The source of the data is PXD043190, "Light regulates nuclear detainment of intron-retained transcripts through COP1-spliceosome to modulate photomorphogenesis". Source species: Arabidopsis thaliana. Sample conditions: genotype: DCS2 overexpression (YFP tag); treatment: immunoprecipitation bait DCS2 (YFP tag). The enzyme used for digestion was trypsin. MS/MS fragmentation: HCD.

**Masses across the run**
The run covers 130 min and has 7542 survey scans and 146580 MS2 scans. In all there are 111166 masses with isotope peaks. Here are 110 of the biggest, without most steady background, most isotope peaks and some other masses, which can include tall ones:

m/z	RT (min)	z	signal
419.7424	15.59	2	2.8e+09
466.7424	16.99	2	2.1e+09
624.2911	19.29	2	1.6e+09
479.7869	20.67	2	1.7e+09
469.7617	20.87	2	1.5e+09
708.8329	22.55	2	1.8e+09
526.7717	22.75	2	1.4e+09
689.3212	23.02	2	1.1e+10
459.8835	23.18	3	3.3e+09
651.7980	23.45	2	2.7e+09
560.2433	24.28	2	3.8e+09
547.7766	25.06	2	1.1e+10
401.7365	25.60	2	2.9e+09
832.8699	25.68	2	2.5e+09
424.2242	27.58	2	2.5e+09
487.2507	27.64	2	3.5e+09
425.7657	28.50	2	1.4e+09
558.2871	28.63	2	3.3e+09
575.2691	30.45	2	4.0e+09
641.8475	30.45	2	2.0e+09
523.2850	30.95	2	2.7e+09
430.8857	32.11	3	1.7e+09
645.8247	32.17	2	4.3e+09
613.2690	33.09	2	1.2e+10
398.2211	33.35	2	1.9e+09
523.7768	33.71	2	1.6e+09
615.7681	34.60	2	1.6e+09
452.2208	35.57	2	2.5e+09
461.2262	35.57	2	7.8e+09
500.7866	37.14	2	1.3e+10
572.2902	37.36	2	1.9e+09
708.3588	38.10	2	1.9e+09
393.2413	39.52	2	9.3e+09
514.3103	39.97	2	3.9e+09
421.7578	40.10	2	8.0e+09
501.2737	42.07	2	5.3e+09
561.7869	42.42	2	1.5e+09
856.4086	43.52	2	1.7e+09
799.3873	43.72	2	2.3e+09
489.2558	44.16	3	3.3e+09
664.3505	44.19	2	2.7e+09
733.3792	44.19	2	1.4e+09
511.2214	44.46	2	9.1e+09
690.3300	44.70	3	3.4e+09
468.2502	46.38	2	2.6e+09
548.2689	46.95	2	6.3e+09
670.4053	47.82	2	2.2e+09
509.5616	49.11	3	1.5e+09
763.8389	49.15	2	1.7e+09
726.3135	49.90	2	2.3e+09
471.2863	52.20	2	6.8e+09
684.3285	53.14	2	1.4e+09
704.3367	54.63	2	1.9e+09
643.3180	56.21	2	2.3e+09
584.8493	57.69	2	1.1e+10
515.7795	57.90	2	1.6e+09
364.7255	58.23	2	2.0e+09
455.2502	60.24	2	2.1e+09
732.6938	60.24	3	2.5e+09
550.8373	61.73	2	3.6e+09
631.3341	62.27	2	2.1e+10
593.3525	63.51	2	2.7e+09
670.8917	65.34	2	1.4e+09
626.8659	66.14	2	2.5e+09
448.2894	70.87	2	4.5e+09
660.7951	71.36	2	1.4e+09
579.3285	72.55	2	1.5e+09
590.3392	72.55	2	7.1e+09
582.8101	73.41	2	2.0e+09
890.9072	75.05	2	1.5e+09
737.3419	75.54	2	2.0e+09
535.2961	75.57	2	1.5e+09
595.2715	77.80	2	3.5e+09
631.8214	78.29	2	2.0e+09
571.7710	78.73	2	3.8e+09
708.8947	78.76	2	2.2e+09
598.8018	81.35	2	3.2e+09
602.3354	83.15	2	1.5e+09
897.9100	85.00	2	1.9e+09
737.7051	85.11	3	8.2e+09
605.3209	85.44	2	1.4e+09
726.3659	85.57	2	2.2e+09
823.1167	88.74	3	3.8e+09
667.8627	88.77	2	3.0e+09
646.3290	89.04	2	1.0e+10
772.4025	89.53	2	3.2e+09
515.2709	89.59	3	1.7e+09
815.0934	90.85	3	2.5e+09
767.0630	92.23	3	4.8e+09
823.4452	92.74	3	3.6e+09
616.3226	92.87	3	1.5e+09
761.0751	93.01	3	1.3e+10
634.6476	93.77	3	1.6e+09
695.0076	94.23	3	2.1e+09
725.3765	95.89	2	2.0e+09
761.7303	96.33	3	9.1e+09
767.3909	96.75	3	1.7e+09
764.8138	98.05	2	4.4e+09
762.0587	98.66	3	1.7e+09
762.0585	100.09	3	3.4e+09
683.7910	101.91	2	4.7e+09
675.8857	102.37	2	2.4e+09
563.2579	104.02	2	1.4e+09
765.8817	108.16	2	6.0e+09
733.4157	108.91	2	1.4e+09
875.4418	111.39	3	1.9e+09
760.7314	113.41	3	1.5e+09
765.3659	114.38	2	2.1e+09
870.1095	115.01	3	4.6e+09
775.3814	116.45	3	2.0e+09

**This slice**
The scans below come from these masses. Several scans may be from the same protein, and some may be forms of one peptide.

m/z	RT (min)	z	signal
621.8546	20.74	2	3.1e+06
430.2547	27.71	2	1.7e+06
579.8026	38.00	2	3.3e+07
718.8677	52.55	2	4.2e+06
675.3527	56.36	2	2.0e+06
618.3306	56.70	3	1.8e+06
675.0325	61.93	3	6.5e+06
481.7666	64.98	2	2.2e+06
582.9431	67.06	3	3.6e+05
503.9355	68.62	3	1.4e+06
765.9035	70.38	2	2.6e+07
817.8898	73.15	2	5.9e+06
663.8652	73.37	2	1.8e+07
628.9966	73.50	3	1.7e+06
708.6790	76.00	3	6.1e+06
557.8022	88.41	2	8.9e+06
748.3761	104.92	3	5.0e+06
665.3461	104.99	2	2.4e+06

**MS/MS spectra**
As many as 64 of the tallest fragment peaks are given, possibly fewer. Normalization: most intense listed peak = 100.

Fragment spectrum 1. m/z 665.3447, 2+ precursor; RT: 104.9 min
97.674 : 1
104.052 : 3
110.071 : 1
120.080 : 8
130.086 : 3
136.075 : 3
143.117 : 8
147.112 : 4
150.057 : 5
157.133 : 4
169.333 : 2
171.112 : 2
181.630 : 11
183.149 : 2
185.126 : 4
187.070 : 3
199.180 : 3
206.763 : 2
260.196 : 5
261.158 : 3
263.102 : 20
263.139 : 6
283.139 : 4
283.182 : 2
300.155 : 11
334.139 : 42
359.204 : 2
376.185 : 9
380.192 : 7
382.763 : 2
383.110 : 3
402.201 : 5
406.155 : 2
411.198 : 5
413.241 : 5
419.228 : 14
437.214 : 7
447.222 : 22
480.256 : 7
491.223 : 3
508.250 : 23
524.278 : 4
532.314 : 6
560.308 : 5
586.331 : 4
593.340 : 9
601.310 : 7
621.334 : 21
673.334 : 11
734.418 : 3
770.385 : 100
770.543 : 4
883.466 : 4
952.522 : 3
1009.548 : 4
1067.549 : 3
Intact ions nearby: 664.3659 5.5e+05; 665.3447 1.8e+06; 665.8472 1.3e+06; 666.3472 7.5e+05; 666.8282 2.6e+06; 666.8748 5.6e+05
Matches:
#1 FDAILPPGQGAIM - 99%
Fragment assignments: 150.057 [y1 +M]; 263.139 [y2 +I]; 673.334 [y7]; 770.385 [y8 +P]; 883.466 [y9 +L]; 263.102 [b2 +FD]; 334.139 [b3 +A]; 447.222 [b4 +I]; 560.308 [b5 +L]; 1067.549 [b11]; 419.228 [a4]; 532.314 [a5]; 157.133 [internal AI-CO]; 185.126 [internal AI]; 187.070 [internal DA]; 283.139 [internal PGQ]; 300.155 [internal DAI]; 380.192 [internal PPGQ]; 411.198 [internal PGQGA]; 413.241 [internal DAIL]; 437.214 [internal PPGQG]; 508.250 [internal PPGQGA]; 524.278 [internal PGQGAI]; 104.052 [Imm-M]; 120.080 [Imm-F]

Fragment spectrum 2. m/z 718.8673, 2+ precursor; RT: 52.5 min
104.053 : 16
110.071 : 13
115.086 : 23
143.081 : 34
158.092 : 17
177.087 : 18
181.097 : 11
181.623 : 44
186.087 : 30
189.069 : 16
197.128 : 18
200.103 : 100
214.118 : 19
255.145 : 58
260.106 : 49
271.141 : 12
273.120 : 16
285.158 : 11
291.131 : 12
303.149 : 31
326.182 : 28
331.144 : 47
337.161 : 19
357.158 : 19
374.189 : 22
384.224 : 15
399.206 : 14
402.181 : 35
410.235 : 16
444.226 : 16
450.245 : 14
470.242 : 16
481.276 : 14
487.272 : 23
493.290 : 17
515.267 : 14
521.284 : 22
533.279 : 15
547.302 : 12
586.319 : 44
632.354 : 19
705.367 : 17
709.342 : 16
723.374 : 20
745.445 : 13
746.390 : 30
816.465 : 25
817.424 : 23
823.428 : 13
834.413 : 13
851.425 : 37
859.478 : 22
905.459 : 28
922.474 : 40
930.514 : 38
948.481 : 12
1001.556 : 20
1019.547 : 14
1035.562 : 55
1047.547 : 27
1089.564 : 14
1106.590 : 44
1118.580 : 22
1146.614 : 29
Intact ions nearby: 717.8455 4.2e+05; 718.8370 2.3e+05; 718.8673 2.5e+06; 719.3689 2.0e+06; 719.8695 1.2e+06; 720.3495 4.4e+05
Matches:
#1 AAGMALAQHPVVNAS - 99%
Fragment assignments: 177.087 [y2 +AS]; 291.131 [y3 +N]; 586.319 [y6 +PVV]; 723.374 [y7 +H]; 922.474 [y9 +AQ]; 1035.562 [y10 +L]; 1106.590 [y11 +A]; 143.081 [b2 +AA]; 200.103 [b3 +G]; 331.144 [b4 +M]; 402.181 [b5 +A]; 515.267 [b6 +L]; 851.425 [b9 +AQH]; 948.481 [b10 +P]; 1047.547 [b11 +V]; 1146.614 [b12 +V]; 273.120 [y3-H2O]; 705.367 [y7-H2O]; 834.413 [y8-NH3]; 905.459 [y9-NH3]; 1089.564 [y11-NH3]; 115.086 [a2]; 303.149 [a4]; 374.189 [a5]; 487.272 [a6]; 823.428 [a9]; 1019.547 [a11]; 158.092 [internal NA-CO]; 186.087 [internal NA]; 189.069 [internal GM]; 197.128 [internal PV]; 214.118 [internal VN]; 260.106 [internal AGM]; 285.158 [internal VNA]; 337.161 [internal AQH]; 384.224 [internal ALAQ]; 450.245 [internal LAQH]; 481.276 [internal PVVNA]; 104.053 [Imm-M]; 110.071 [Imm-H]

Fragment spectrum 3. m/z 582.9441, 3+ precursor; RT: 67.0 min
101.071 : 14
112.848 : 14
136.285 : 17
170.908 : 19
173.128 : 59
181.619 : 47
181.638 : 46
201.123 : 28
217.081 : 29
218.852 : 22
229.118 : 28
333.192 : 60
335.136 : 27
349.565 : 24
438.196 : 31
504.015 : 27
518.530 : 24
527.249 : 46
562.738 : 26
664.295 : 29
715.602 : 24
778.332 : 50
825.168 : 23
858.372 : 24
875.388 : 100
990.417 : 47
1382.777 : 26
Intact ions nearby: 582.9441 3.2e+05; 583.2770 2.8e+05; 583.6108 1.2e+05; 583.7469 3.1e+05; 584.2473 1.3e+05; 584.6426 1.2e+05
Matches:
#1 TVQSEVIDPNSEDWK - 90%
Fragment assignments: 333.192 [y2 +WK]; 664.295 [y5 +SED]; 778.332 [y6 +N]; 875.388 [y7 +P]; 438.196 [y7++]; 990.417 [y8 +D]; 201.123 [b2 +TV]; 858.372 [y7-NH3]; 527.249 [b5-H2O]; 173.128 [a2]; 217.081 [internal SE]; 229.118 [internal EV]; 101.071 [Imm-Q]

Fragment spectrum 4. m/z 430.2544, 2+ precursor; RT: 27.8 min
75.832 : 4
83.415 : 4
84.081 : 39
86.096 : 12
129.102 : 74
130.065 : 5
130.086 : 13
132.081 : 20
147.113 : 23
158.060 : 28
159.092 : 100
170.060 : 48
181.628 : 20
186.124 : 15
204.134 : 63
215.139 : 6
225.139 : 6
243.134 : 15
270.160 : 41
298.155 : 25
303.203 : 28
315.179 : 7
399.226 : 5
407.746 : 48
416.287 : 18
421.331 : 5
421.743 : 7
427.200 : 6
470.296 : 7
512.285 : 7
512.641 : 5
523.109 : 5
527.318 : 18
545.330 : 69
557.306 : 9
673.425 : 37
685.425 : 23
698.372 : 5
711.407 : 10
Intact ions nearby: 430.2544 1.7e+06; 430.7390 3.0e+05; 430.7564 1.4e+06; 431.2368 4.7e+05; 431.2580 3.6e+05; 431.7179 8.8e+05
Matches:
#1 WKELVGK - 99%
Fragment assignments: 147.113 [y1 +K]; 204.134 [y2 +G]; 303.203 [y3 +V]; 416.287 [y4 +L]; 545.330 [y5 +E]; 673.425 [y6 +K]; 315.179 [b2 +WK]; 557.306 [b4 +EL]; 129.102 [y1-H2O]; 130.086 [y1-NH3]; 186.124 [y2-H2O]; 527.318 [y5-H2O]; 298.155 [b2-NH3]; 427.200 [b3-NH3]; 421.743 [p-NH3++]; 215.139 [internal EL-CO]; 243.134 [internal EL]; 399.226 [internal ELVG]; 470.296 [internal KELV]; 84.081 [Imm-K-NH3]; 86.096 [Imm-L/I]; 159.092 [Imm-W]

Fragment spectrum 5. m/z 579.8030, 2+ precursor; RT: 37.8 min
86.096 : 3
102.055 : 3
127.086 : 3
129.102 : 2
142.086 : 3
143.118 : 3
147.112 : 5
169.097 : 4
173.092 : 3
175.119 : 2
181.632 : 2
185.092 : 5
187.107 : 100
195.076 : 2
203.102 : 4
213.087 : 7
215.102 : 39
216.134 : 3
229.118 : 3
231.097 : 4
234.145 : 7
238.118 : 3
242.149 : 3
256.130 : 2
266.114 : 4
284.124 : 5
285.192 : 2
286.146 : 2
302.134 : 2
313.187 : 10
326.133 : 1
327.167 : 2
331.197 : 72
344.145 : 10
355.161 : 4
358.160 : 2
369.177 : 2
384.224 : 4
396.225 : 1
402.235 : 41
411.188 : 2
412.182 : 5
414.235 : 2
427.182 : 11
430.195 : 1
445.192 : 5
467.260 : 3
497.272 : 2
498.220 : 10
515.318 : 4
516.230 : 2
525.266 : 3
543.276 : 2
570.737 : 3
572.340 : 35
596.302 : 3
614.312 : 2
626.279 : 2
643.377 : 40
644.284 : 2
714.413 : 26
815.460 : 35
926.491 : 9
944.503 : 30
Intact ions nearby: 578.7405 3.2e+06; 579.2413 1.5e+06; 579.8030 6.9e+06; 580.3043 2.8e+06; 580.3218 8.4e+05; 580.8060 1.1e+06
Matches:
#1 DVETAAGIAPSK - 99%
Fragment assignments: 147.112 [y1 +K]; 234.145 [y2 +S]; 331.197 [y3 +P]; 402.235 [y4 +A]; 515.318 [y5 +I]; 572.340 [y6 +G]; 643.377 [y7 +A]; 714.413 [y8 +A]; 815.460 [y9 +T]; 944.503 [y10 +E]; 215.102 [b2 +DV]; 344.145 [b3 +E]; 445.192 [b4 +T]; 516.230 [b5 +A]; 644.284 [b7 +AG]; 129.102 [y1-H2O]; 216.134 [y2-H2O]; 313.187 [y3-H2O]; 384.224 [y4-H2O]; 926.491 [y10-H2O]; 326.133 [b3-H2O]; 427.182 [b4-H2O]; 498.220 [b5-H2O]; 626.279 [b7-H2O]; 187.107 [a2]; 169.097 [internal AP]; 173.092 [internal TA]; 185.092 [internal PS]; 203.102 [internal ET-CO]; 213.087 [internal ET-H2O]; 229.118 [internal VE]; 231.097 [internal ET]; 238.118 [internal APS-H2O]; 242.149 [internal AGI]; 256.130 [internal APS]; 284.124 [internal ETA-H2O]; 302.134 [internal ETA]; 86.096 [Imm-L/I]; 102.055 [Imm-E]

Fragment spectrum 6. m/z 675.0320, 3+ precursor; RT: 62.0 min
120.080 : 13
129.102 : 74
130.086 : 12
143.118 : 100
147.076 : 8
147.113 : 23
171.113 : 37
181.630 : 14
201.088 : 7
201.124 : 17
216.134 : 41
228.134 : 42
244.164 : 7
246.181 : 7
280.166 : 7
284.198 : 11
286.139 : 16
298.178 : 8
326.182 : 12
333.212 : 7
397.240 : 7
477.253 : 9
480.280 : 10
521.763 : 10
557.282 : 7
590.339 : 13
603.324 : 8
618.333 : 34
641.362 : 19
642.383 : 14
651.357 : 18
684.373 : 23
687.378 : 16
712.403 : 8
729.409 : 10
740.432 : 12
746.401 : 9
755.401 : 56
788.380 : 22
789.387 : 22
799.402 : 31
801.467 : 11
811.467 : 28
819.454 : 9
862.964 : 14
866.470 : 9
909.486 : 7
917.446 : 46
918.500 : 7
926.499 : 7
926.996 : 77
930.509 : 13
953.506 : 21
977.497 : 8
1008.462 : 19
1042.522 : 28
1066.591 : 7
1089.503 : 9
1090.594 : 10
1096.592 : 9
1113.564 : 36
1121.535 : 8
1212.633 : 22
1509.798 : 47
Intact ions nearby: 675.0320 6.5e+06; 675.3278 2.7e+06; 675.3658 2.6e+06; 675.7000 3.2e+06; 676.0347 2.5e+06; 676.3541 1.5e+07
Matches:
#1 AVGASKPTVVADKDGFFSVK - 99%
Fragment assignments: 147.113 [y1 +K]; 246.181 [y2 +V]; 333.212 [y3 +S]; 480.280 [y4 +F]; 684.373 [y6 +GF]; 799.402 [y7 +D]; 1042.522 [y9 +DK]; 521.763 [y9++]; 1113.564 [y10 +A]; 557.282 [y10++]; 1212.633 [y11 +V]; 1509.798 [y14 +PTV]; 755.401 [y14++]; 819.454 [y15++ +K]; 862.964 [y16++ +S]; 926.996 [y18++ +GA]; 618.333 [y18+++]; 651.357 [y19+++ +V]; 171.113 [b2 +AV]; 228.134 [b3 +G]; 712.403 [b8]; 811.467 [b9 +V]; 1096.592 [b12 +VAD]; 129.102 [y1-H2O]; 130.086 [y1-NH3]; 909.486 [y8-H2O]; 746.401 [y14-H2O++]; 143.118 [a2]; 201.124 [internal TV]; 216.134 [internal SK]; 280.166 [internal PTV-H2O]; 286.139 [internal VAD]; 298.178 [internal PTV]; 120.080 [Imm-F]

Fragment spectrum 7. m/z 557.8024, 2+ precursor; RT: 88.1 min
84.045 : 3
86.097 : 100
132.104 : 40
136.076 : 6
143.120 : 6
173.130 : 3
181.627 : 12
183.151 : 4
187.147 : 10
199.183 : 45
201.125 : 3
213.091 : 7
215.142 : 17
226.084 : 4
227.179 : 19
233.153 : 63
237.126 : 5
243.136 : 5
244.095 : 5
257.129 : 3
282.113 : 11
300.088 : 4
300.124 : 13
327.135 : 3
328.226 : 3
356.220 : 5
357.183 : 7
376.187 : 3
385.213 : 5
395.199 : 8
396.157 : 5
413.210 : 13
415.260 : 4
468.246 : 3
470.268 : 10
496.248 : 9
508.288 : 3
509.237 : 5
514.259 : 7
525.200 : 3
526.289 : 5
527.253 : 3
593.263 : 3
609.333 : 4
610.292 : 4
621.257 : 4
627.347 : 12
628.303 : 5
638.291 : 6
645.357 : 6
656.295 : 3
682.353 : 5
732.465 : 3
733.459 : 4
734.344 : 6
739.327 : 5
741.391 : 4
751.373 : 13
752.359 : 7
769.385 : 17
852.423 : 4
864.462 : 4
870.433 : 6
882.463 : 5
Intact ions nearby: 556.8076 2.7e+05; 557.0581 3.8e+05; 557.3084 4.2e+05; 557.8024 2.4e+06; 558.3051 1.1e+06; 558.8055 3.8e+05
Matches:
#1 IIENPDSLTL - 99%
Fragment assignments: 132.104 [y1 +L]; 233.153 [y2 +T]; 645.357 [y6]; 227.179 [b2 +II]; 356.220 [b3 +E]; 470.268 [b4 +N]; 682.353 [b6 +PD]; 769.385 [b7 +S]; 882.463 [b8 +L]; 215.142 [y2-H2O]; 415.260 [y4-H2O]; 627.347 [y6-H2O]; 741.391 [y7-H2O]; 870.433 [y8-H2O]; 751.373 [b7-H2O]; 752.359 [b7-NH3]; 864.462 [b8-H2O]; 199.183 [a2]; 328.226 [a3]; 173.130 [internal SL-CO]; 201.125 [internal SL]; 213.091 [internal PD]; 226.084 [internal EN-H2O]; 243.136 [internal IE]; 244.095 [internal EN]; 282.113 [internal PDS-H2O]; 300.124 [internal PDS]; 327.135 [internal NPD]; 357.183 [internal IEN]; 413.210 [internal PDSL]; 514.259 [internal PDSLT]; 84.045 [Imm-E-H2O]; 86.097 [Imm-L/I]

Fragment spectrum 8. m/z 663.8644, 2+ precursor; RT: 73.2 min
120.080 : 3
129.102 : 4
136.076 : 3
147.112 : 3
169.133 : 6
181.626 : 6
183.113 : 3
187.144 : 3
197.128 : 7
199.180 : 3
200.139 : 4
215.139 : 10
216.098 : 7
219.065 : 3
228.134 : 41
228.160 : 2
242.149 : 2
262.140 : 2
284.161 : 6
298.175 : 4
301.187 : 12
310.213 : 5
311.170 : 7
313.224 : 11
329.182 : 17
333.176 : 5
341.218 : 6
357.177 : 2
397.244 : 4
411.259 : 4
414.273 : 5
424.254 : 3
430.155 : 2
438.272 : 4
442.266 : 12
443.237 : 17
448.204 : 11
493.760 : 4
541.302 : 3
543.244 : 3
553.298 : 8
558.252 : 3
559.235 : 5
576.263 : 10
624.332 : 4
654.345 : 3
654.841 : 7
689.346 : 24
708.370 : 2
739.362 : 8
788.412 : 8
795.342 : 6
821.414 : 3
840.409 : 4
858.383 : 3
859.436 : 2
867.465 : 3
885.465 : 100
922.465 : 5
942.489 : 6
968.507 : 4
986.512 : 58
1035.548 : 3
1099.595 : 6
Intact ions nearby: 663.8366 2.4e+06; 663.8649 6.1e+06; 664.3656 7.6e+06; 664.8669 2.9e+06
Matches:
#1 GGLITPVLQDADK - 99%
Fragment assignments: 147.112 [y1 +K]; 262.140 [y2 +D]; 333.176 [y3 +A]; 448.204 [y4 +D]; 576.263 [y5 +Q]; 689.346 [y6 +L]; 788.412 [y7 +V]; 885.465 [y8 +P]; 443.237 [y8++]; 986.512 [y9 +T]; 493.760 [y9++]; 1099.595 [y10 +I]; 228.134 [b3 +GGL]; 341.218 [b4 +I]; 442.266 [b5 +T]; 129.102 [y1-H2O]; 558.252 [y5-H2O]; 559.235 [y5-NH3]; 968.507 [y9-H2O]; 541.302 [y10-H2O++]; 424.254 [b5-H2O]; 200.139 [a3]; 313.224 [a4]; 414.273 [a5]; 169.133 [internal PV-CO]; 187.144 [internal IT-CO]; 197.128 [internal PV]; 215.139 [internal IT]; 242.149 [internal LQ]; 298.175 [internal TPV]; 310.213 [internal PVL]; 357.177 [internal LQD]; 411.259 [internal ITPV]; 430.155 [internal QDAD]; 438.272 [internal PVLQ]; 553.298 [internal PVLQD]; 624.332 [internal PVLQDA]

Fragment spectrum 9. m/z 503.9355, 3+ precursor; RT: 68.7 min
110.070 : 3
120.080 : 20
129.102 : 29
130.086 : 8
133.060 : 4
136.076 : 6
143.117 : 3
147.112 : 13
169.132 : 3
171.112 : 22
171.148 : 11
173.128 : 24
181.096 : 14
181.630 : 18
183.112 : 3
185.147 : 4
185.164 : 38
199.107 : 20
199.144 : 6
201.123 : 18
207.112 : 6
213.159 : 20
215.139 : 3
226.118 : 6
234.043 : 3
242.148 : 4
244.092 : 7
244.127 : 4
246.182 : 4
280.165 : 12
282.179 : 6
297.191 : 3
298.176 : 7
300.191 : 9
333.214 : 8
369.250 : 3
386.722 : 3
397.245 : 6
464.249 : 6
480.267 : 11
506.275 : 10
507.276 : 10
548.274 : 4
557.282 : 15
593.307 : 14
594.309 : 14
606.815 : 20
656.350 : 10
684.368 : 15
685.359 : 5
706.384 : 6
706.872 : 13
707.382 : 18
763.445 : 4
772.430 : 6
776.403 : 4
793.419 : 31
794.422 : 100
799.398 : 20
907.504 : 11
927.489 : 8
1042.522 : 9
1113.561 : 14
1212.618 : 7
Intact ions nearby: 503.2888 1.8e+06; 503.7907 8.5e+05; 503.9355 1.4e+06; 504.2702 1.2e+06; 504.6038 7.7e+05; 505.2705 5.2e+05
Compared with scan 6, this peptide measures about 513.29 Da lighter. Shared peaks include scan 6's y2, y3, y6, y7, y9, y10, y10++ and y11. Moved by the same mass: that scan's b8 to 199.107 (b2 here), b9 to 298.176 (b3 here).
Matches:
#1 PTVVADKDGFFSVK - 99%
Fragment assignments: 147.112 [y1 +K]; 246.182 [y2 +V]; 333.214 [y3 +S]; 684.368 [y6 +GFF]; 799.398 [y7 +D]; 927.489 [y8 +K]; 464.249 [y8++]; 1042.522 [y9 +D]; 1113.561 [y10 +A]; 557.282 [y10++]; 1212.618 [y11 +V]; 606.815 [y11++]; 656.350 [y12++ +V]; 706.872 [y13++ +T]; 199.107 [b2 +PT]; 298.176 [b3 +V]; 397.245 [b4 +V]; 129.102 [y1-H2O]; 130.086 [y1-NH3]; 548.274 [y10-H2O++]; 181.096 [b2-H2O]; 280.165 [b3-H2O]; 171.112 [a2]; 369.250 [a4]; 282.179 [internal TVV-H2O]; 300.191 [internal TVV]; 120.080 [Imm-F]

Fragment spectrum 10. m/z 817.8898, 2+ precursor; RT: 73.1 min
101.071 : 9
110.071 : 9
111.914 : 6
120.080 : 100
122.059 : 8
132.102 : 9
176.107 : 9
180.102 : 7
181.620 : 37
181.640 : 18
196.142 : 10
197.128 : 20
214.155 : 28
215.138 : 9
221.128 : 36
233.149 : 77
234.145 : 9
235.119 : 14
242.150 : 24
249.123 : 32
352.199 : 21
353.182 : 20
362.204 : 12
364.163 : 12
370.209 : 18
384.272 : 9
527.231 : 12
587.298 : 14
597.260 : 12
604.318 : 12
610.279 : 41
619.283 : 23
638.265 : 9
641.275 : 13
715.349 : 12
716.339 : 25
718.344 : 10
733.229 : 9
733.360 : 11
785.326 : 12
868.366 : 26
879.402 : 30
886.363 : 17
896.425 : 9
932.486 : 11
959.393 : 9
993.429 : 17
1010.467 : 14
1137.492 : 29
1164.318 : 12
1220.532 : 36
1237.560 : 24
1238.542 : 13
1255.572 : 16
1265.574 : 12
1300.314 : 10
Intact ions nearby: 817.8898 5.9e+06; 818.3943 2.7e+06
Matches:
#1 QLQPHEYNSGTFTL - 99%
Fragment assignments: 132.102 [y1 +L]; 233.149 [y2 +T]; 1265.574 [y11]; 242.150 [b2 +QL]; 370.209 [b3 +Q]; 604.318 [b5 +PH]; 733.360 [b6 +E]; 896.425 [b7 +Y]; 1010.467 [b8 +N]; 1255.572 [b11 +SGT]; 215.138 [y2-H2O]; 362.204 [y3-H2O]; 352.199 [b3-H2O]; 353.182 [b3-NH3]; 587.298 [b5-NH3]; 715.349 [b6-H2O]; 716.339 [b6-NH3]; 879.402 [b7-NH3]; 1137.492 [b10-NH3]; 1237.560 [b11-H2O]; 1238.542 [b11-NH3]; 619.283 [b11-H2O++]; 101.071 [a1]; 214.155 [a2]; 221.128 [internal TF-CO]; 235.119 [internal PH]; 249.123 [internal TF]; 364.163 [internal PHE]; 110.071 [Imm-H]; 120.080 [Imm-F]

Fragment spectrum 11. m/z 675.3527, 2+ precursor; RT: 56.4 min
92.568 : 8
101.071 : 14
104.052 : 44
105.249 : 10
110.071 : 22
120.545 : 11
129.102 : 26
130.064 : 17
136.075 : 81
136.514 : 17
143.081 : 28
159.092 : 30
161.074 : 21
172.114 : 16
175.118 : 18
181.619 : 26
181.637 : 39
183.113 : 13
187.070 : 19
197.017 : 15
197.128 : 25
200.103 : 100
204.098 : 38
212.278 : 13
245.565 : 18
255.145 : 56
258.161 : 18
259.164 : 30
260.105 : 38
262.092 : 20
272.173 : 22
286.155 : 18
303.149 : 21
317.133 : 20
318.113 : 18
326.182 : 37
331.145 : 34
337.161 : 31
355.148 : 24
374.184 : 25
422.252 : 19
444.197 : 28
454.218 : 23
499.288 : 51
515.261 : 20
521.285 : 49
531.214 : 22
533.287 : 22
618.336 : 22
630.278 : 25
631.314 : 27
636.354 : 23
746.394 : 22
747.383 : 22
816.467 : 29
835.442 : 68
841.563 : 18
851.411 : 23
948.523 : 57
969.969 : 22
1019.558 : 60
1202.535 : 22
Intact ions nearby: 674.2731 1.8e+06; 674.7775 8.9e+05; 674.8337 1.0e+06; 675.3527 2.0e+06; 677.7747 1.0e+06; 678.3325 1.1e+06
Compared with scan 2, this peptide measures about 87.03 Da lighter. Shared peaks include that scan's b2, b3, b4, b6 and b9. Shifted by that mass: scan 2's y3 to 204.098 (y2 here), y6 to 499.288 (y5 here), y7 to 636.354 (y6 here), y9 to 835.442 (y8 here), y10 to 948.523 (y9 here).
Matches:
#1 AAGMALAQHPVVNA - 99%
Fragment assignments: 204.098 [y2 +NA]; 499.288 [y5 +PVV]; 636.354 [y6 +H]; 835.442 [y8 +AQ]; 948.523 [y9 +L]; 1019.558 [y10 +A]; 143.081 [b2 +AA]; 200.103 [b3 +G]; 331.145 [b4 +M]; 515.261 [b6 +AL]; 851.411 [b9 +AQH]; 187.070 [y2-NH3]; 747.383 [y7-NH3]; 631.314 [y13-NH3++]; 303.149 [a4]; 260.105 [internal AGM]; 337.161 [internal AQH]; 101.071 [Imm-Q]; 104.052 [Imm-M]; 110.071 [Imm-H]

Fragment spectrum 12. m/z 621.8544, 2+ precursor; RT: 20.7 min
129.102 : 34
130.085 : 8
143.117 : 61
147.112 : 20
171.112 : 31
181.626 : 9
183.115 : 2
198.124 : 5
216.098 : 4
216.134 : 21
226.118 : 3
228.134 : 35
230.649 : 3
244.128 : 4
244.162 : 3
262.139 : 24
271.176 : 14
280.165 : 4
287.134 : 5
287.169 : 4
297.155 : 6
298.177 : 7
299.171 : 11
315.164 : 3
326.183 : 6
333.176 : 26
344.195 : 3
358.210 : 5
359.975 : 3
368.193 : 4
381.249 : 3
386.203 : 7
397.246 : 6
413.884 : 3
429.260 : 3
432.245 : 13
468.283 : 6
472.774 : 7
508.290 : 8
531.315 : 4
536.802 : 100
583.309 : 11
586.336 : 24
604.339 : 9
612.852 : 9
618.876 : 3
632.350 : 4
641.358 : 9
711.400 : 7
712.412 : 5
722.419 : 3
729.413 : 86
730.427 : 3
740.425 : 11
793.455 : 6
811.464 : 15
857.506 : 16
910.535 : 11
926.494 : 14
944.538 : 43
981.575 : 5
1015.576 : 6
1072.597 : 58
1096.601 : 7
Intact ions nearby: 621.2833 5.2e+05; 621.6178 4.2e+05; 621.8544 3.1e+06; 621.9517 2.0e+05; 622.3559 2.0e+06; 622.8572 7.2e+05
Relative to scan 6, the neutral mass is about 780.38 Da lighter. The peaks in common include scan 6's b2, b3, b9, b12 and y1. Shifted by that mass, divided by the ion's charge: scan 6's y9 to 262.139 (y2 here), y10 to 333.176 (y3 here), y11 to 432.245 (y4 here), y14 to 729.413 (y7 here), y15++ to 429.260 (y8++ here).
Matches:
#1 AVGASKPTVVADK - 99%
Fragment assignments: 147.112 [y1 +K]; 262.139 [y2 +D]; 333.176 [y3 +A]; 432.245 [y4 +V]; 531.315 [y5 +V]; 729.413 [y7 +PT]; 857.506 [y8 +K]; 429.260 [y8++]; 944.538 [y9 +S]; 472.774 [y9++]; 1015.576 [y10 +A]; 508.290 [y10++]; 1072.597 [y11 +G]; 536.802 [y11++]; 586.336 [y12++ +V]; 171.112 [b2 +AV]; 228.134 [b3 +G]; 299.171 [b4 +A]; 386.203 [b5 +S]; 811.464 [b9]; 910.535 [b10 +V]; 981.575 [b11 +A]; 1096.601 [b12 +D]; 129.102 [y1-H2O]; 130.085 [y1-NH3]; 244.128 [y2-H2O]; 315.164 [y3-H2O]; 711.400 [y7-H2O]; 368.193 [b5-H2O]; 793.455 [b9-H2O]; 143.117 [a2]; 271.176 [a4]; 358.210 [a5]; 612.852 [p-H2O++]; 198.124 [internal SK-H2O]; 216.098 [internal GAS]; 216.134 [internal SK]; 280.165 [internal PTV-H2O]; 287.169 [internal ASK]; 298.177 [internal PTV]; 397.246 [internal PTVV]; 468.283 [internal PTVVA]; 583.309 [internal PTVVAD]

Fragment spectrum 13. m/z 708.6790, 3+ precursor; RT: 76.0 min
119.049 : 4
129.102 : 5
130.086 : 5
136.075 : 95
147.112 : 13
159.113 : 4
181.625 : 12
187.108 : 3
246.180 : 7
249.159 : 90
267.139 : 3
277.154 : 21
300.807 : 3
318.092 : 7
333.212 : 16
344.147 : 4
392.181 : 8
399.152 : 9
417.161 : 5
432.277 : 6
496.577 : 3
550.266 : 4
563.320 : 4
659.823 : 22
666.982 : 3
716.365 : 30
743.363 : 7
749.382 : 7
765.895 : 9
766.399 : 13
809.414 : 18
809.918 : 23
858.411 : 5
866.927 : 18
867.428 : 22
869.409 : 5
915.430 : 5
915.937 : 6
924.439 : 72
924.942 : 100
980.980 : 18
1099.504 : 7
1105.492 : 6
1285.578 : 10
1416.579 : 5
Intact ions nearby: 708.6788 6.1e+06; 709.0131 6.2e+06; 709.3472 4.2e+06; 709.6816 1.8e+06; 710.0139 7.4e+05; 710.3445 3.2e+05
Matches:
#1 YLDDSVLGRPGSDGEMVSVK - 99%
Fragment assignments: 147.112 [y1 +K]; 246.180 [y2 +V]; 333.212 [y3 +S]; 432.277 [y4 +V]; 563.320 [y5 +M]; 749.382 [y7 +GE]; 659.823 [y13++]; 716.365 [y14++ +L]; 765.895 [y15++ +V]; 809.414 [y16++ +S]; 866.927 [y17++ +D]; 924.439 [y18++ +D]; 980.980 [y19++ +L]; 277.154 [b2 +YL]; 392.181 [b3 +D]; 129.102 [y1-H2O]; 130.086 [y1-NH3]; 858.411 [y17-NH3++]; 915.430 [y18-H2O++]; 249.159 [a2]; 159.113 [internal SV-CO]; 187.108 [internal SV]; 318.092 [internal DDS]; 417.161 [internal DDSV]; 136.075 [Imm-Y]; 766.399 [y15++ iso1]; 809.918 [y16++ iso1]; 867.428 [y17++ iso1]; 915.937 [y18-H2O++ iso1]; 924.942 [y18++ iso1]

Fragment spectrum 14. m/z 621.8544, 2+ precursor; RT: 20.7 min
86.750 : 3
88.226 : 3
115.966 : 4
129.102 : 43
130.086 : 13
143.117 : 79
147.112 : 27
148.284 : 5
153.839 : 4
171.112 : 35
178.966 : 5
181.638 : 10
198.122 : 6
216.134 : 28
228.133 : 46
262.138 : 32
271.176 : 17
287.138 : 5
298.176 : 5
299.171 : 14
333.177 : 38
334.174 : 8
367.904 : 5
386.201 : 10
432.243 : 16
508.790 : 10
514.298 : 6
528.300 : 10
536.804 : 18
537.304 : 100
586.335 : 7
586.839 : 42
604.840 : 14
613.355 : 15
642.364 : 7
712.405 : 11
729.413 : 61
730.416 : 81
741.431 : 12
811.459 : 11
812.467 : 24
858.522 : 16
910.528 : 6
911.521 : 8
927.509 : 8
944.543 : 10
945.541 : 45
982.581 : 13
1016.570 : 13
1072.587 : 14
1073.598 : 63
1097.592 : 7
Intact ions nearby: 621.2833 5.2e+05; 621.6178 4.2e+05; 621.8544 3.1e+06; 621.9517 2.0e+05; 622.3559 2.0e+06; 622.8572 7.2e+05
The same precursor as scan 12 and at about the same time. Recurring here: that scan's y2, y3, y4, y7, y9, y11, y11++ and y12++.
Matches:
#1 AVGASKPTVVADK - 99%
Fragment assignments: 147.112 [y1 +K]; 262.138 [y2 +D]; 333.177 [y3 +A]; 432.243 [y4 +V]; 729.413 [y7 +PTV]; 944.543 [y9 +SK]; 1072.587 [y11 +GA]; 536.804 [y11++]; 586.335 [y12++ +V]; 171.112 [b2 +AV]; 228.133 [b3 +G]; 299.171 [b4 +A]; 386.201 [b5 +S]; 514.298 [b6 +K]; 712.405 [b8 +PT]; 811.459 [b9 +V]; 910.528 [b10 +V]; 129.102 [y1-H2O]; 130.086 [y1-NH3]; 927.509 [y9-NH3]; 143.117 [a2]; 271.176 [a4]; 198.122 [internal SK-H2O]; 216.134 [internal SK]; 298.176 [internal PTV]

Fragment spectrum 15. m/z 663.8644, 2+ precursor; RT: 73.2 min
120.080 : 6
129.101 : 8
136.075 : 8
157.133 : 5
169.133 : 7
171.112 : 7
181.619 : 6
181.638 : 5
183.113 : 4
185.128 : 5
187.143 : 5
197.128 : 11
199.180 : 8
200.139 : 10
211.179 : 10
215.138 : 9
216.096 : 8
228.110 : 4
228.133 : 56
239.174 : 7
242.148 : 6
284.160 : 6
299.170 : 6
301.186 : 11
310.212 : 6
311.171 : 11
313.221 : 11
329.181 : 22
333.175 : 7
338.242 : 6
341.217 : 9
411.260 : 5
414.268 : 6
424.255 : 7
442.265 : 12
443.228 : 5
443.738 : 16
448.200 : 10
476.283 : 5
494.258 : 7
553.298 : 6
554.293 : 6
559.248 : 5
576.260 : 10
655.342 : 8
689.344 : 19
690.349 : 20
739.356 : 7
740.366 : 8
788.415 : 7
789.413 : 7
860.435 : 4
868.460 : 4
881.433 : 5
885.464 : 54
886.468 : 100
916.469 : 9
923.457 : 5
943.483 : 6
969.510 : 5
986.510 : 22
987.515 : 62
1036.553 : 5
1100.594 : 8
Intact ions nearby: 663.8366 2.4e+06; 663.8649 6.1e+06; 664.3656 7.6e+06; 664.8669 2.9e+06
Same precursor as scan 8 and at about the same time. The peaks in common include that scan's b5, y3, y4, y5, y6, y7, y8 and y9.
Matches:
#1 GGLITPVLQDADK - 99%
Fragment assignments: 333.175 [y3 +ADK]; 448.200 [y4 +D]; 576.260 [y5 +Q]; 689.344 [y6 +L]; 788.415 [y7 +V]; 885.464 [y8 +P]; 986.510 [y9 +T]; 228.133 [b3 +GGL]; 341.217 [b4 +I]; 442.265 [b5 +T]; 129.101 [y1-H2O]; 424.255 [b5-H2O]; 200.139 [a3]; 313.221 [a4]; 414.268 [a5]; 310.212 [internal PVL]; 411.260 [internal ITPV]; 553.298 [internal PVLQD]

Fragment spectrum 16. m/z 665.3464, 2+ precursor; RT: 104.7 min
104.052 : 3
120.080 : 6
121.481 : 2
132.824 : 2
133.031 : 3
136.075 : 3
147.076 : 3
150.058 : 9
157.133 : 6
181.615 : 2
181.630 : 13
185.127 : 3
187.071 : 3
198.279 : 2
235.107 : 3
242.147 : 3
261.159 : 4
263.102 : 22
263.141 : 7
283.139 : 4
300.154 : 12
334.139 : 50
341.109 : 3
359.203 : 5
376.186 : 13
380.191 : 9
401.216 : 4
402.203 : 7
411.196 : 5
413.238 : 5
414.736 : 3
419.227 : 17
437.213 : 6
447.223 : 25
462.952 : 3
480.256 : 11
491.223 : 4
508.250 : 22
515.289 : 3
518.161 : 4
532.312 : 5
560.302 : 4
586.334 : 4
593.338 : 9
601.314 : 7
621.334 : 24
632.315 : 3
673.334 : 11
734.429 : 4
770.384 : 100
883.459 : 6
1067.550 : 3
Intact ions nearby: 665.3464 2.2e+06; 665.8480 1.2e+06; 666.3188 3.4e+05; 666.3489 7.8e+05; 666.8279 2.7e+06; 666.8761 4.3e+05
Same precursor as scan 1 and at about the same time. The peaks in common include that scan's b4, b5, b11, y1, y2, y7, y8 and y9.
Matches:
#1 FDAILPPGQGAIM - 99%
Fragment assignments: 150.058 [y1 +M]; 263.141 [y2 +I]; 673.334 [y7]; 770.384 [y8 +P]; 883.459 [y9 +L]; 263.102 [b2 +FD]; 334.139 [b3 +A]; 447.223 [b4 +I]; 560.302 [b5 +L]; 1067.550 [b11]; 235.107 [a2]; 419.227 [a4]; 532.312 [a5]; 157.133 [internal AI-CO]; 185.127 [internal AI]; 187.071 [internal DA]; 242.147 [internal GAI]; 283.139 [internal PGQ]; 300.154 [internal DAI]; 380.191 [internal PPGQ]; 411.196 [internal PGQGA]; 413.238 [internal DAIL]; 437.213 [internal PPGQG]; 508.250 [internal PPGQGA]; 104.052 [Imm-M]; 120.080 [Imm-F]

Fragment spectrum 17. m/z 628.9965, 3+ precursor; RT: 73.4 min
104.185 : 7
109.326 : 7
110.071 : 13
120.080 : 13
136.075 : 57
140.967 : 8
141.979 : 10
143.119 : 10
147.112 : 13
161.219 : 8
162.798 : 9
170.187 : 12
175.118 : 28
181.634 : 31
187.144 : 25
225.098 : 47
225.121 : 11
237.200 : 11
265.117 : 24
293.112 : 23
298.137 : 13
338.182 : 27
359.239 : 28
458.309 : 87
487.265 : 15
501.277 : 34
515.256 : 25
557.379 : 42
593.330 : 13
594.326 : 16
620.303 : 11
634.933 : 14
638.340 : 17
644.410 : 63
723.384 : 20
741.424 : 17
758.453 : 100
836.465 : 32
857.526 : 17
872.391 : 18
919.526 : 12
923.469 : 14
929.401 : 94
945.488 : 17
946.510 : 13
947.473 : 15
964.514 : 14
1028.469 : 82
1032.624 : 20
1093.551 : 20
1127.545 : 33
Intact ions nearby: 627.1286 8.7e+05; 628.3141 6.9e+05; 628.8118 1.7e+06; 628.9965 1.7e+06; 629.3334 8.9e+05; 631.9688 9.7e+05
Matches:
#1 TIYHPSDDVVNSVVIAR - 99%
Fragment assignments: 175.118 [y1 +R]; 359.239 [y3 +IA]; 458.309 [y4 +V]; 557.379 [y5 +V]; 644.410 [y6 +S]; 758.453 [y7 +N]; 857.526 [y8 +V]; 515.256 [b4]; 929.401 [b8]; 1028.469 [b9 +V]; 1127.545 [b10 +V]; 741.424 [y7-NH3]; 187.144 [a2]; 487.265 [a4]; 110.071 [Imm-H]; 136.075 [Imm-Y]

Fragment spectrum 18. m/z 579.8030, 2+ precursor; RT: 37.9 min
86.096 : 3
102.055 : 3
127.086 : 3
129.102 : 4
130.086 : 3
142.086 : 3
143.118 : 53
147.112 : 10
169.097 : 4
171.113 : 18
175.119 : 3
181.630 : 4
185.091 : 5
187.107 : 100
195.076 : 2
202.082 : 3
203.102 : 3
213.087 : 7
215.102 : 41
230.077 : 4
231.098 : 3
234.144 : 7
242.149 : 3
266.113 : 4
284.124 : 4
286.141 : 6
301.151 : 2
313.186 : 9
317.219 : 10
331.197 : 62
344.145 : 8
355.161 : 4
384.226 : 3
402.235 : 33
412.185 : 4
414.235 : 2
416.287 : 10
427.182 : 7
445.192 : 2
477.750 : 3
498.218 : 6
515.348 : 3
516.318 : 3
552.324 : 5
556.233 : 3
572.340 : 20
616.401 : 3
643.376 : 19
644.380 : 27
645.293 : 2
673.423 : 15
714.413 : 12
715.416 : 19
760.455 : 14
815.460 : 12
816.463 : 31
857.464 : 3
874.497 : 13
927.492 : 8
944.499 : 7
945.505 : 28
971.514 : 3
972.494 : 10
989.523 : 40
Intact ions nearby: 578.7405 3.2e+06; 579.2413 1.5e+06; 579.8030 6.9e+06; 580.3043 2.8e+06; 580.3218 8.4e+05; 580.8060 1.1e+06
The same precursor as scan 5 and at about the same time. Shared peaks include scan 5's y2, y3, y4, y6, y7, y8, y9 and y10.
Matches:
#1 DVETAAGIAPSK - 99%
Fragment assignments: 147.112 [y1 +K]; 234.144 [y2 +S]; 331.197 [y3 +P]; 402.235 [y4 +A]; 572.340 [y6 +GI]; 643.376 [y7 +A]; 714.413 [y8 +A]; 815.460 [y9 +T]; 944.499 [y10 +E]; 215.102 [b2 +DV]; 344.145 [b3 +E]; 445.192 [b4 +T]; 129.102 [y1-H2O]; 130.086 [y1-NH3]; 313.186 [y3-H2O]; 384.226 [y4-H2O]; 427.182 [b4-H2O]; 498.218 [b5-H2O]; 187.107 [a2]; 143.118 [internal GI-CO]; 169.097 [internal AP]; 171.113 [internal GI]; 185.091 [internal PS]; 203.102 [internal ET-CO]; 213.087 [internal ET-H2O]; 231.098 [internal ET]; 242.149 [internal AGI]; 301.151 [internal TAAG]; 86.096 [Imm-L/I]; 102.055 [Imm-E]

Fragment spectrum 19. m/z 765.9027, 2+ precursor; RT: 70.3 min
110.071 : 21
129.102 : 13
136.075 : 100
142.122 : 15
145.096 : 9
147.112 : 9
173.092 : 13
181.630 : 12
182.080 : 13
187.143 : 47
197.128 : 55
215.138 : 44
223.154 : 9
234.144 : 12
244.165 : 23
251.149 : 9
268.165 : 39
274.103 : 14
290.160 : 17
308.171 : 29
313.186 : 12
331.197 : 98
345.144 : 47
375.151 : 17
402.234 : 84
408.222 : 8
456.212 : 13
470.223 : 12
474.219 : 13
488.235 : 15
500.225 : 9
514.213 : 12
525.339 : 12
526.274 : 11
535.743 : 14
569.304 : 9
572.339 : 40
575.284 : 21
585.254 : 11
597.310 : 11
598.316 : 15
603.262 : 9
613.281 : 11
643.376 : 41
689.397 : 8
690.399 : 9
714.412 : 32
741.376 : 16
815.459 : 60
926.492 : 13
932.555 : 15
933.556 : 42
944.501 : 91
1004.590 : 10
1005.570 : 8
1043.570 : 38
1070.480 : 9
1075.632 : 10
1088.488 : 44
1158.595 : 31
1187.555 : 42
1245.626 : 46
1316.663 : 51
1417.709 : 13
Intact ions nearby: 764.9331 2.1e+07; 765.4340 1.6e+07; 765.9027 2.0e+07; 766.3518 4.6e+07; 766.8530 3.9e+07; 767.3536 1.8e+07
Relative to scan 5, the neutral mass is about 372.20 Da heavier. The peaks in common include scan 5's y2, y3, y4, y6, y7, y8, y9 and y10.
Matches:
#1 ITASDVETAAGIAPSK - 99%
Fragment assignments: 147.112 [y1 +K]; 234.144 [y2 +S]; 331.197 [y3 +P]; 402.234 [y4 +A]; 572.339 [y6 +GI]; 643.376 [y7 +A]; 714.412 [y8 +A]; 815.459 [y9 +T]; 944.501 [y10 +E]; 1043.570 [y11 +V]; 1158.595 [y12 +D]; 1245.626 [y13 +S]; 1316.663 [y14 +A]; 1417.709 [y15 +T]; 215.138 [b2 +IT]; 488.235 [b5 +ASD]; 129.102 [y1-H2O]; 313.186 [y3-H2O]; 926.492 [y10-H2O]; 197.128 [b2-H2O]; 268.165 [b3-H2O]; 470.223 [b5-H2O]; 187.143 [a2]; 145.096 [internal TA-CO]; 173.092 [internal TA]; 274.103 [internal ASD]; 375.151 [internal TASD]

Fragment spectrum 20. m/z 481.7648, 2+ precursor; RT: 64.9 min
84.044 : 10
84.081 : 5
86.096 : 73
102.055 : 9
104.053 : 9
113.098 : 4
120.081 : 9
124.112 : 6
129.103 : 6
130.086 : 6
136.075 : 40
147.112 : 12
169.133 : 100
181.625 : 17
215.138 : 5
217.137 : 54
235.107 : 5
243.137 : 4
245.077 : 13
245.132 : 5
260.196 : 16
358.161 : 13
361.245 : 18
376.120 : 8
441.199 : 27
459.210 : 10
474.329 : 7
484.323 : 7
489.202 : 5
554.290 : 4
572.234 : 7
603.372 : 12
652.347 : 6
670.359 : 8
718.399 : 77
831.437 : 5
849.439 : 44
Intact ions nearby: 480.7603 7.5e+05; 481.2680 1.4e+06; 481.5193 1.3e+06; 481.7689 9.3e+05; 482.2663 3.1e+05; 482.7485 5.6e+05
Matches:
#1 LMDELTLK - 99%
Fragment assignments: 147.112 [y1 +K]; 260.196 [y2 +L]; 361.245 [y3 +T]; 474.329 [y4 +L]; 603.372 [y5 +E]; 718.399 [y6 +D]; 849.439 [y7 +M]; 245.132 [b2 +LM]; 489.202 [b4 +DE]; 129.103 [y1-H2O]; 130.086 [y1-NH3]; 217.137 [a2]; 215.138 [internal LT]; 245.077 [internal DE]; 358.161 [internal DEL]; 376.120 [internal MDE]; 459.210 [internal DELT]; 84.044 [Imm-E-H2O]; 84.081 [Imm-K-NH3]; 86.096 [Imm-L/I]; 102.055 [Imm-E]; 104.053 [Imm-M]

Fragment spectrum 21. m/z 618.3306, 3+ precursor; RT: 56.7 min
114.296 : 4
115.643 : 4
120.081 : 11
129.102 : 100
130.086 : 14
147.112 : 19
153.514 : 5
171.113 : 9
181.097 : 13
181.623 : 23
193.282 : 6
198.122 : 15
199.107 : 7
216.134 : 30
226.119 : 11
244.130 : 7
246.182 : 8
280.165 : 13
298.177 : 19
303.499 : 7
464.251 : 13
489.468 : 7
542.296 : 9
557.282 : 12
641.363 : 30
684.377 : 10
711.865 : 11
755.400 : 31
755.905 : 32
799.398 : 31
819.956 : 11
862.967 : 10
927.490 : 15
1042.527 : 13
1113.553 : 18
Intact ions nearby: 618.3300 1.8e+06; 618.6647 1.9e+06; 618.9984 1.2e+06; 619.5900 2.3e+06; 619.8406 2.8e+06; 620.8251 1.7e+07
Compared with scan 6, this peptide measures about 170.10 Da lighter. The peaks in common include scan 6's y2, y6, y7, y9, y10, y10++, y14++ and y16++. Moved by the same mass: scan 6's b8 to 542.296 (b6 here), b9 to 641.363 (b7 here).
Matches:
#1 GASKPTVVADKDGFFSVK - 99%
Fragment assignments: 147.112 [y1 +K]; 246.182 [y2 +V]; 684.377 [y6]; 799.398 [y7 +D]; 927.490 [y8 +K]; 464.251 [y8++]; 1042.527 [y9 +D]; 1113.553 [y10 +A]; 557.282 [y10++]; 755.400 [y14++]; 862.967 [y16++ +SK]; 542.296 [b6]; 641.363 [b7 +V]; 129.102 [y1-H2O]; 130.086 [y1-NH3]; 171.113 [internal VA]; 181.097 [internal PT-H2O]; 198.122 [internal SK-H2O]; 199.107 [internal PT]; 216.134 [internal SK]; 244.130 [internal DK]; 280.165 [internal PTV-H2O]; 298.177 [internal PTV]; 120.081 [Imm-F]; 755.905 [y14++ iso1]

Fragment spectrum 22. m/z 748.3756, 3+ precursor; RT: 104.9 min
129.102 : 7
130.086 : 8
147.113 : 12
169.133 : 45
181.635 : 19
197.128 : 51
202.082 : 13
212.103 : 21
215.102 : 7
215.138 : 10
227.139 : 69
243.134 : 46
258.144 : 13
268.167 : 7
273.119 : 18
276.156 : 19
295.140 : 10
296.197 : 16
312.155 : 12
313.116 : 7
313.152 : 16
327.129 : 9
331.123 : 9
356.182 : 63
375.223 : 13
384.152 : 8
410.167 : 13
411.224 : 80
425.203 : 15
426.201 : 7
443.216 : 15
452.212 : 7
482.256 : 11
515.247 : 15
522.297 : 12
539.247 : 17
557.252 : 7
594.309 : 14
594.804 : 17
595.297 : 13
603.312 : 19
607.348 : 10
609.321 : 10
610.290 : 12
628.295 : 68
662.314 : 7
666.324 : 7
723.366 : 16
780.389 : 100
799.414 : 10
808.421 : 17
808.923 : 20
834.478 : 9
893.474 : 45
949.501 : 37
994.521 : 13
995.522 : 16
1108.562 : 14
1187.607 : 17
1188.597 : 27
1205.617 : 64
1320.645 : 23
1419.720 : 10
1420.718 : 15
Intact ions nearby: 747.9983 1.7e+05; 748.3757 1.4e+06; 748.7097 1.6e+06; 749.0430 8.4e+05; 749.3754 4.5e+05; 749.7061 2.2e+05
Matches:
#1 (ac)-ALESNAPVVDPNTIGNSFVEK - 99%
Fragment assignments: 147.113 [y1 +K]; 276.156 [y2 +E]; 375.223 [y3 +V]; 522.297 [y4 +F]; 609.321 [y5 +S]; 723.366 [y6 +N]; 780.389 [y7 +G]; 893.474 [y8 +I]; 994.521 [y9 +T]; 1108.562 [y10 +N]; 1205.617 [y11 +P]; 603.312 [y11++]; 1320.645 [y12 +D]; 1419.720 [y13 +V]; 808.421 [y15++ +PV]; 227.139 [b2 +(ac)-AL]; 356.182 [b3 +E]; 443.216 [b4 +S]; 557.252 [b5 +N]; 628.295 [b6 +A]; 129.102 [y1-H2O]; 130.086 [y1-NH3]; 258.144 [y2-H2O]; 1187.607 [y11-H2O]; 1188.597 [y11-NH3]; 594.309 [y11-H2O++]; 594.804 [y11-NH3++]; 799.414 [y15-H2O++]; 425.203 [b4-H2O]; 539.247 [b5-H2O]; 169.133 [internal PV-CO]; 197.128 [internal PV]; 202.082 [internal SN]; 212.103 [internal PN]; 215.102 [internal VD]; 215.138 [internal TI]; 243.134 [internal LE]; 268.167 [internal APV]; 273.119 [internal SNA]; 295.140 [internal PNT-H2O]; 296.197 [internal PVV]; 312.155 [internal VDP]; 313.116 [internal ESN-H2O]; 313.152 [internal PNT]; 327.129 [internal DPN]; 331.123 [internal ESN]; 411.224 [internal PVVD]; 426.201 [internal VDPN]; 808.923 [y15++ iso1]; 1420.718 [y13 iso1]

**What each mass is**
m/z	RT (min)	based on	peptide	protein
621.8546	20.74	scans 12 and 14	AVGASKPTVVADK	LTA2
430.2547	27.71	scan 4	WKELVGK	LTA2
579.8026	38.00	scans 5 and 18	DVETAAGIAPSK	LTA2
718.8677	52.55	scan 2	AAGMALAQHPVVNAS	LTA2
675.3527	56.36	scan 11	AAGMALAQHPVVNA	LTA2
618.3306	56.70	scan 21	GASKPTVVADKDGFFSVK	LTA2
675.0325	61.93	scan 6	AVGASKPTVVADKDGFFSVK	LTA2
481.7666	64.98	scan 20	LMDELTLK	RH8
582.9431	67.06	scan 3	TVQSEVIDPNSEDWK	RH8
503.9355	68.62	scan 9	PTVVADKDGFFSVK	LTA2
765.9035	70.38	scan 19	ITASDVETAAGIAPSK	LTA2
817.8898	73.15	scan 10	QLQPHEYNSGTFTL	LTA2
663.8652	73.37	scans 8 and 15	GGLITPVLQDADK	LTA2
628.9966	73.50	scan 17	TIYHPSDDVVNSVVIAR	NAS2
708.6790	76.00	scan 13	YLDDSVLGRPGSDGEMVSVK	At1g13730 (Q9LMX6)
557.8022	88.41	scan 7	IIENPDSLTL	LTA2
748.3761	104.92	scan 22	(ac)-ALESNAPVVDPNTIGNSFVEK	At1g13730 (Q9LMX6)
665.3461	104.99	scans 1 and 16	FDAILPPGQGAIM	LTA2

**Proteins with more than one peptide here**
- Scans 1, 2, 4, 5, 6, 7, 8, 9, 10, 11, 12, 14, 15, 16, 18, 19 and 21: 13 peptides of Dihydrolipoyllysine-residue acetyltransferase component 4 of pyruvate dehydrogenase complex, chloroplastic (LTA2, Q9SQI8). These scans cover residues 215-230, 316-330, 353-365, 375-381, 386-399, 410-442 and 471-480 of its 480 residues.
- Scans 3 and 20: 2 peptides of DEAD-box ATP-dependent RNA helicase 8 (RH8, Q8RXK6). These scans cover residues 94-108 and 334-341 of its 505 residues.
- Scans 13 and 22: 2 peptides of At1g13730 (At1g13730, Q9LMX6). These scans cover residues 2-22 and 38-57 of its 428 residues.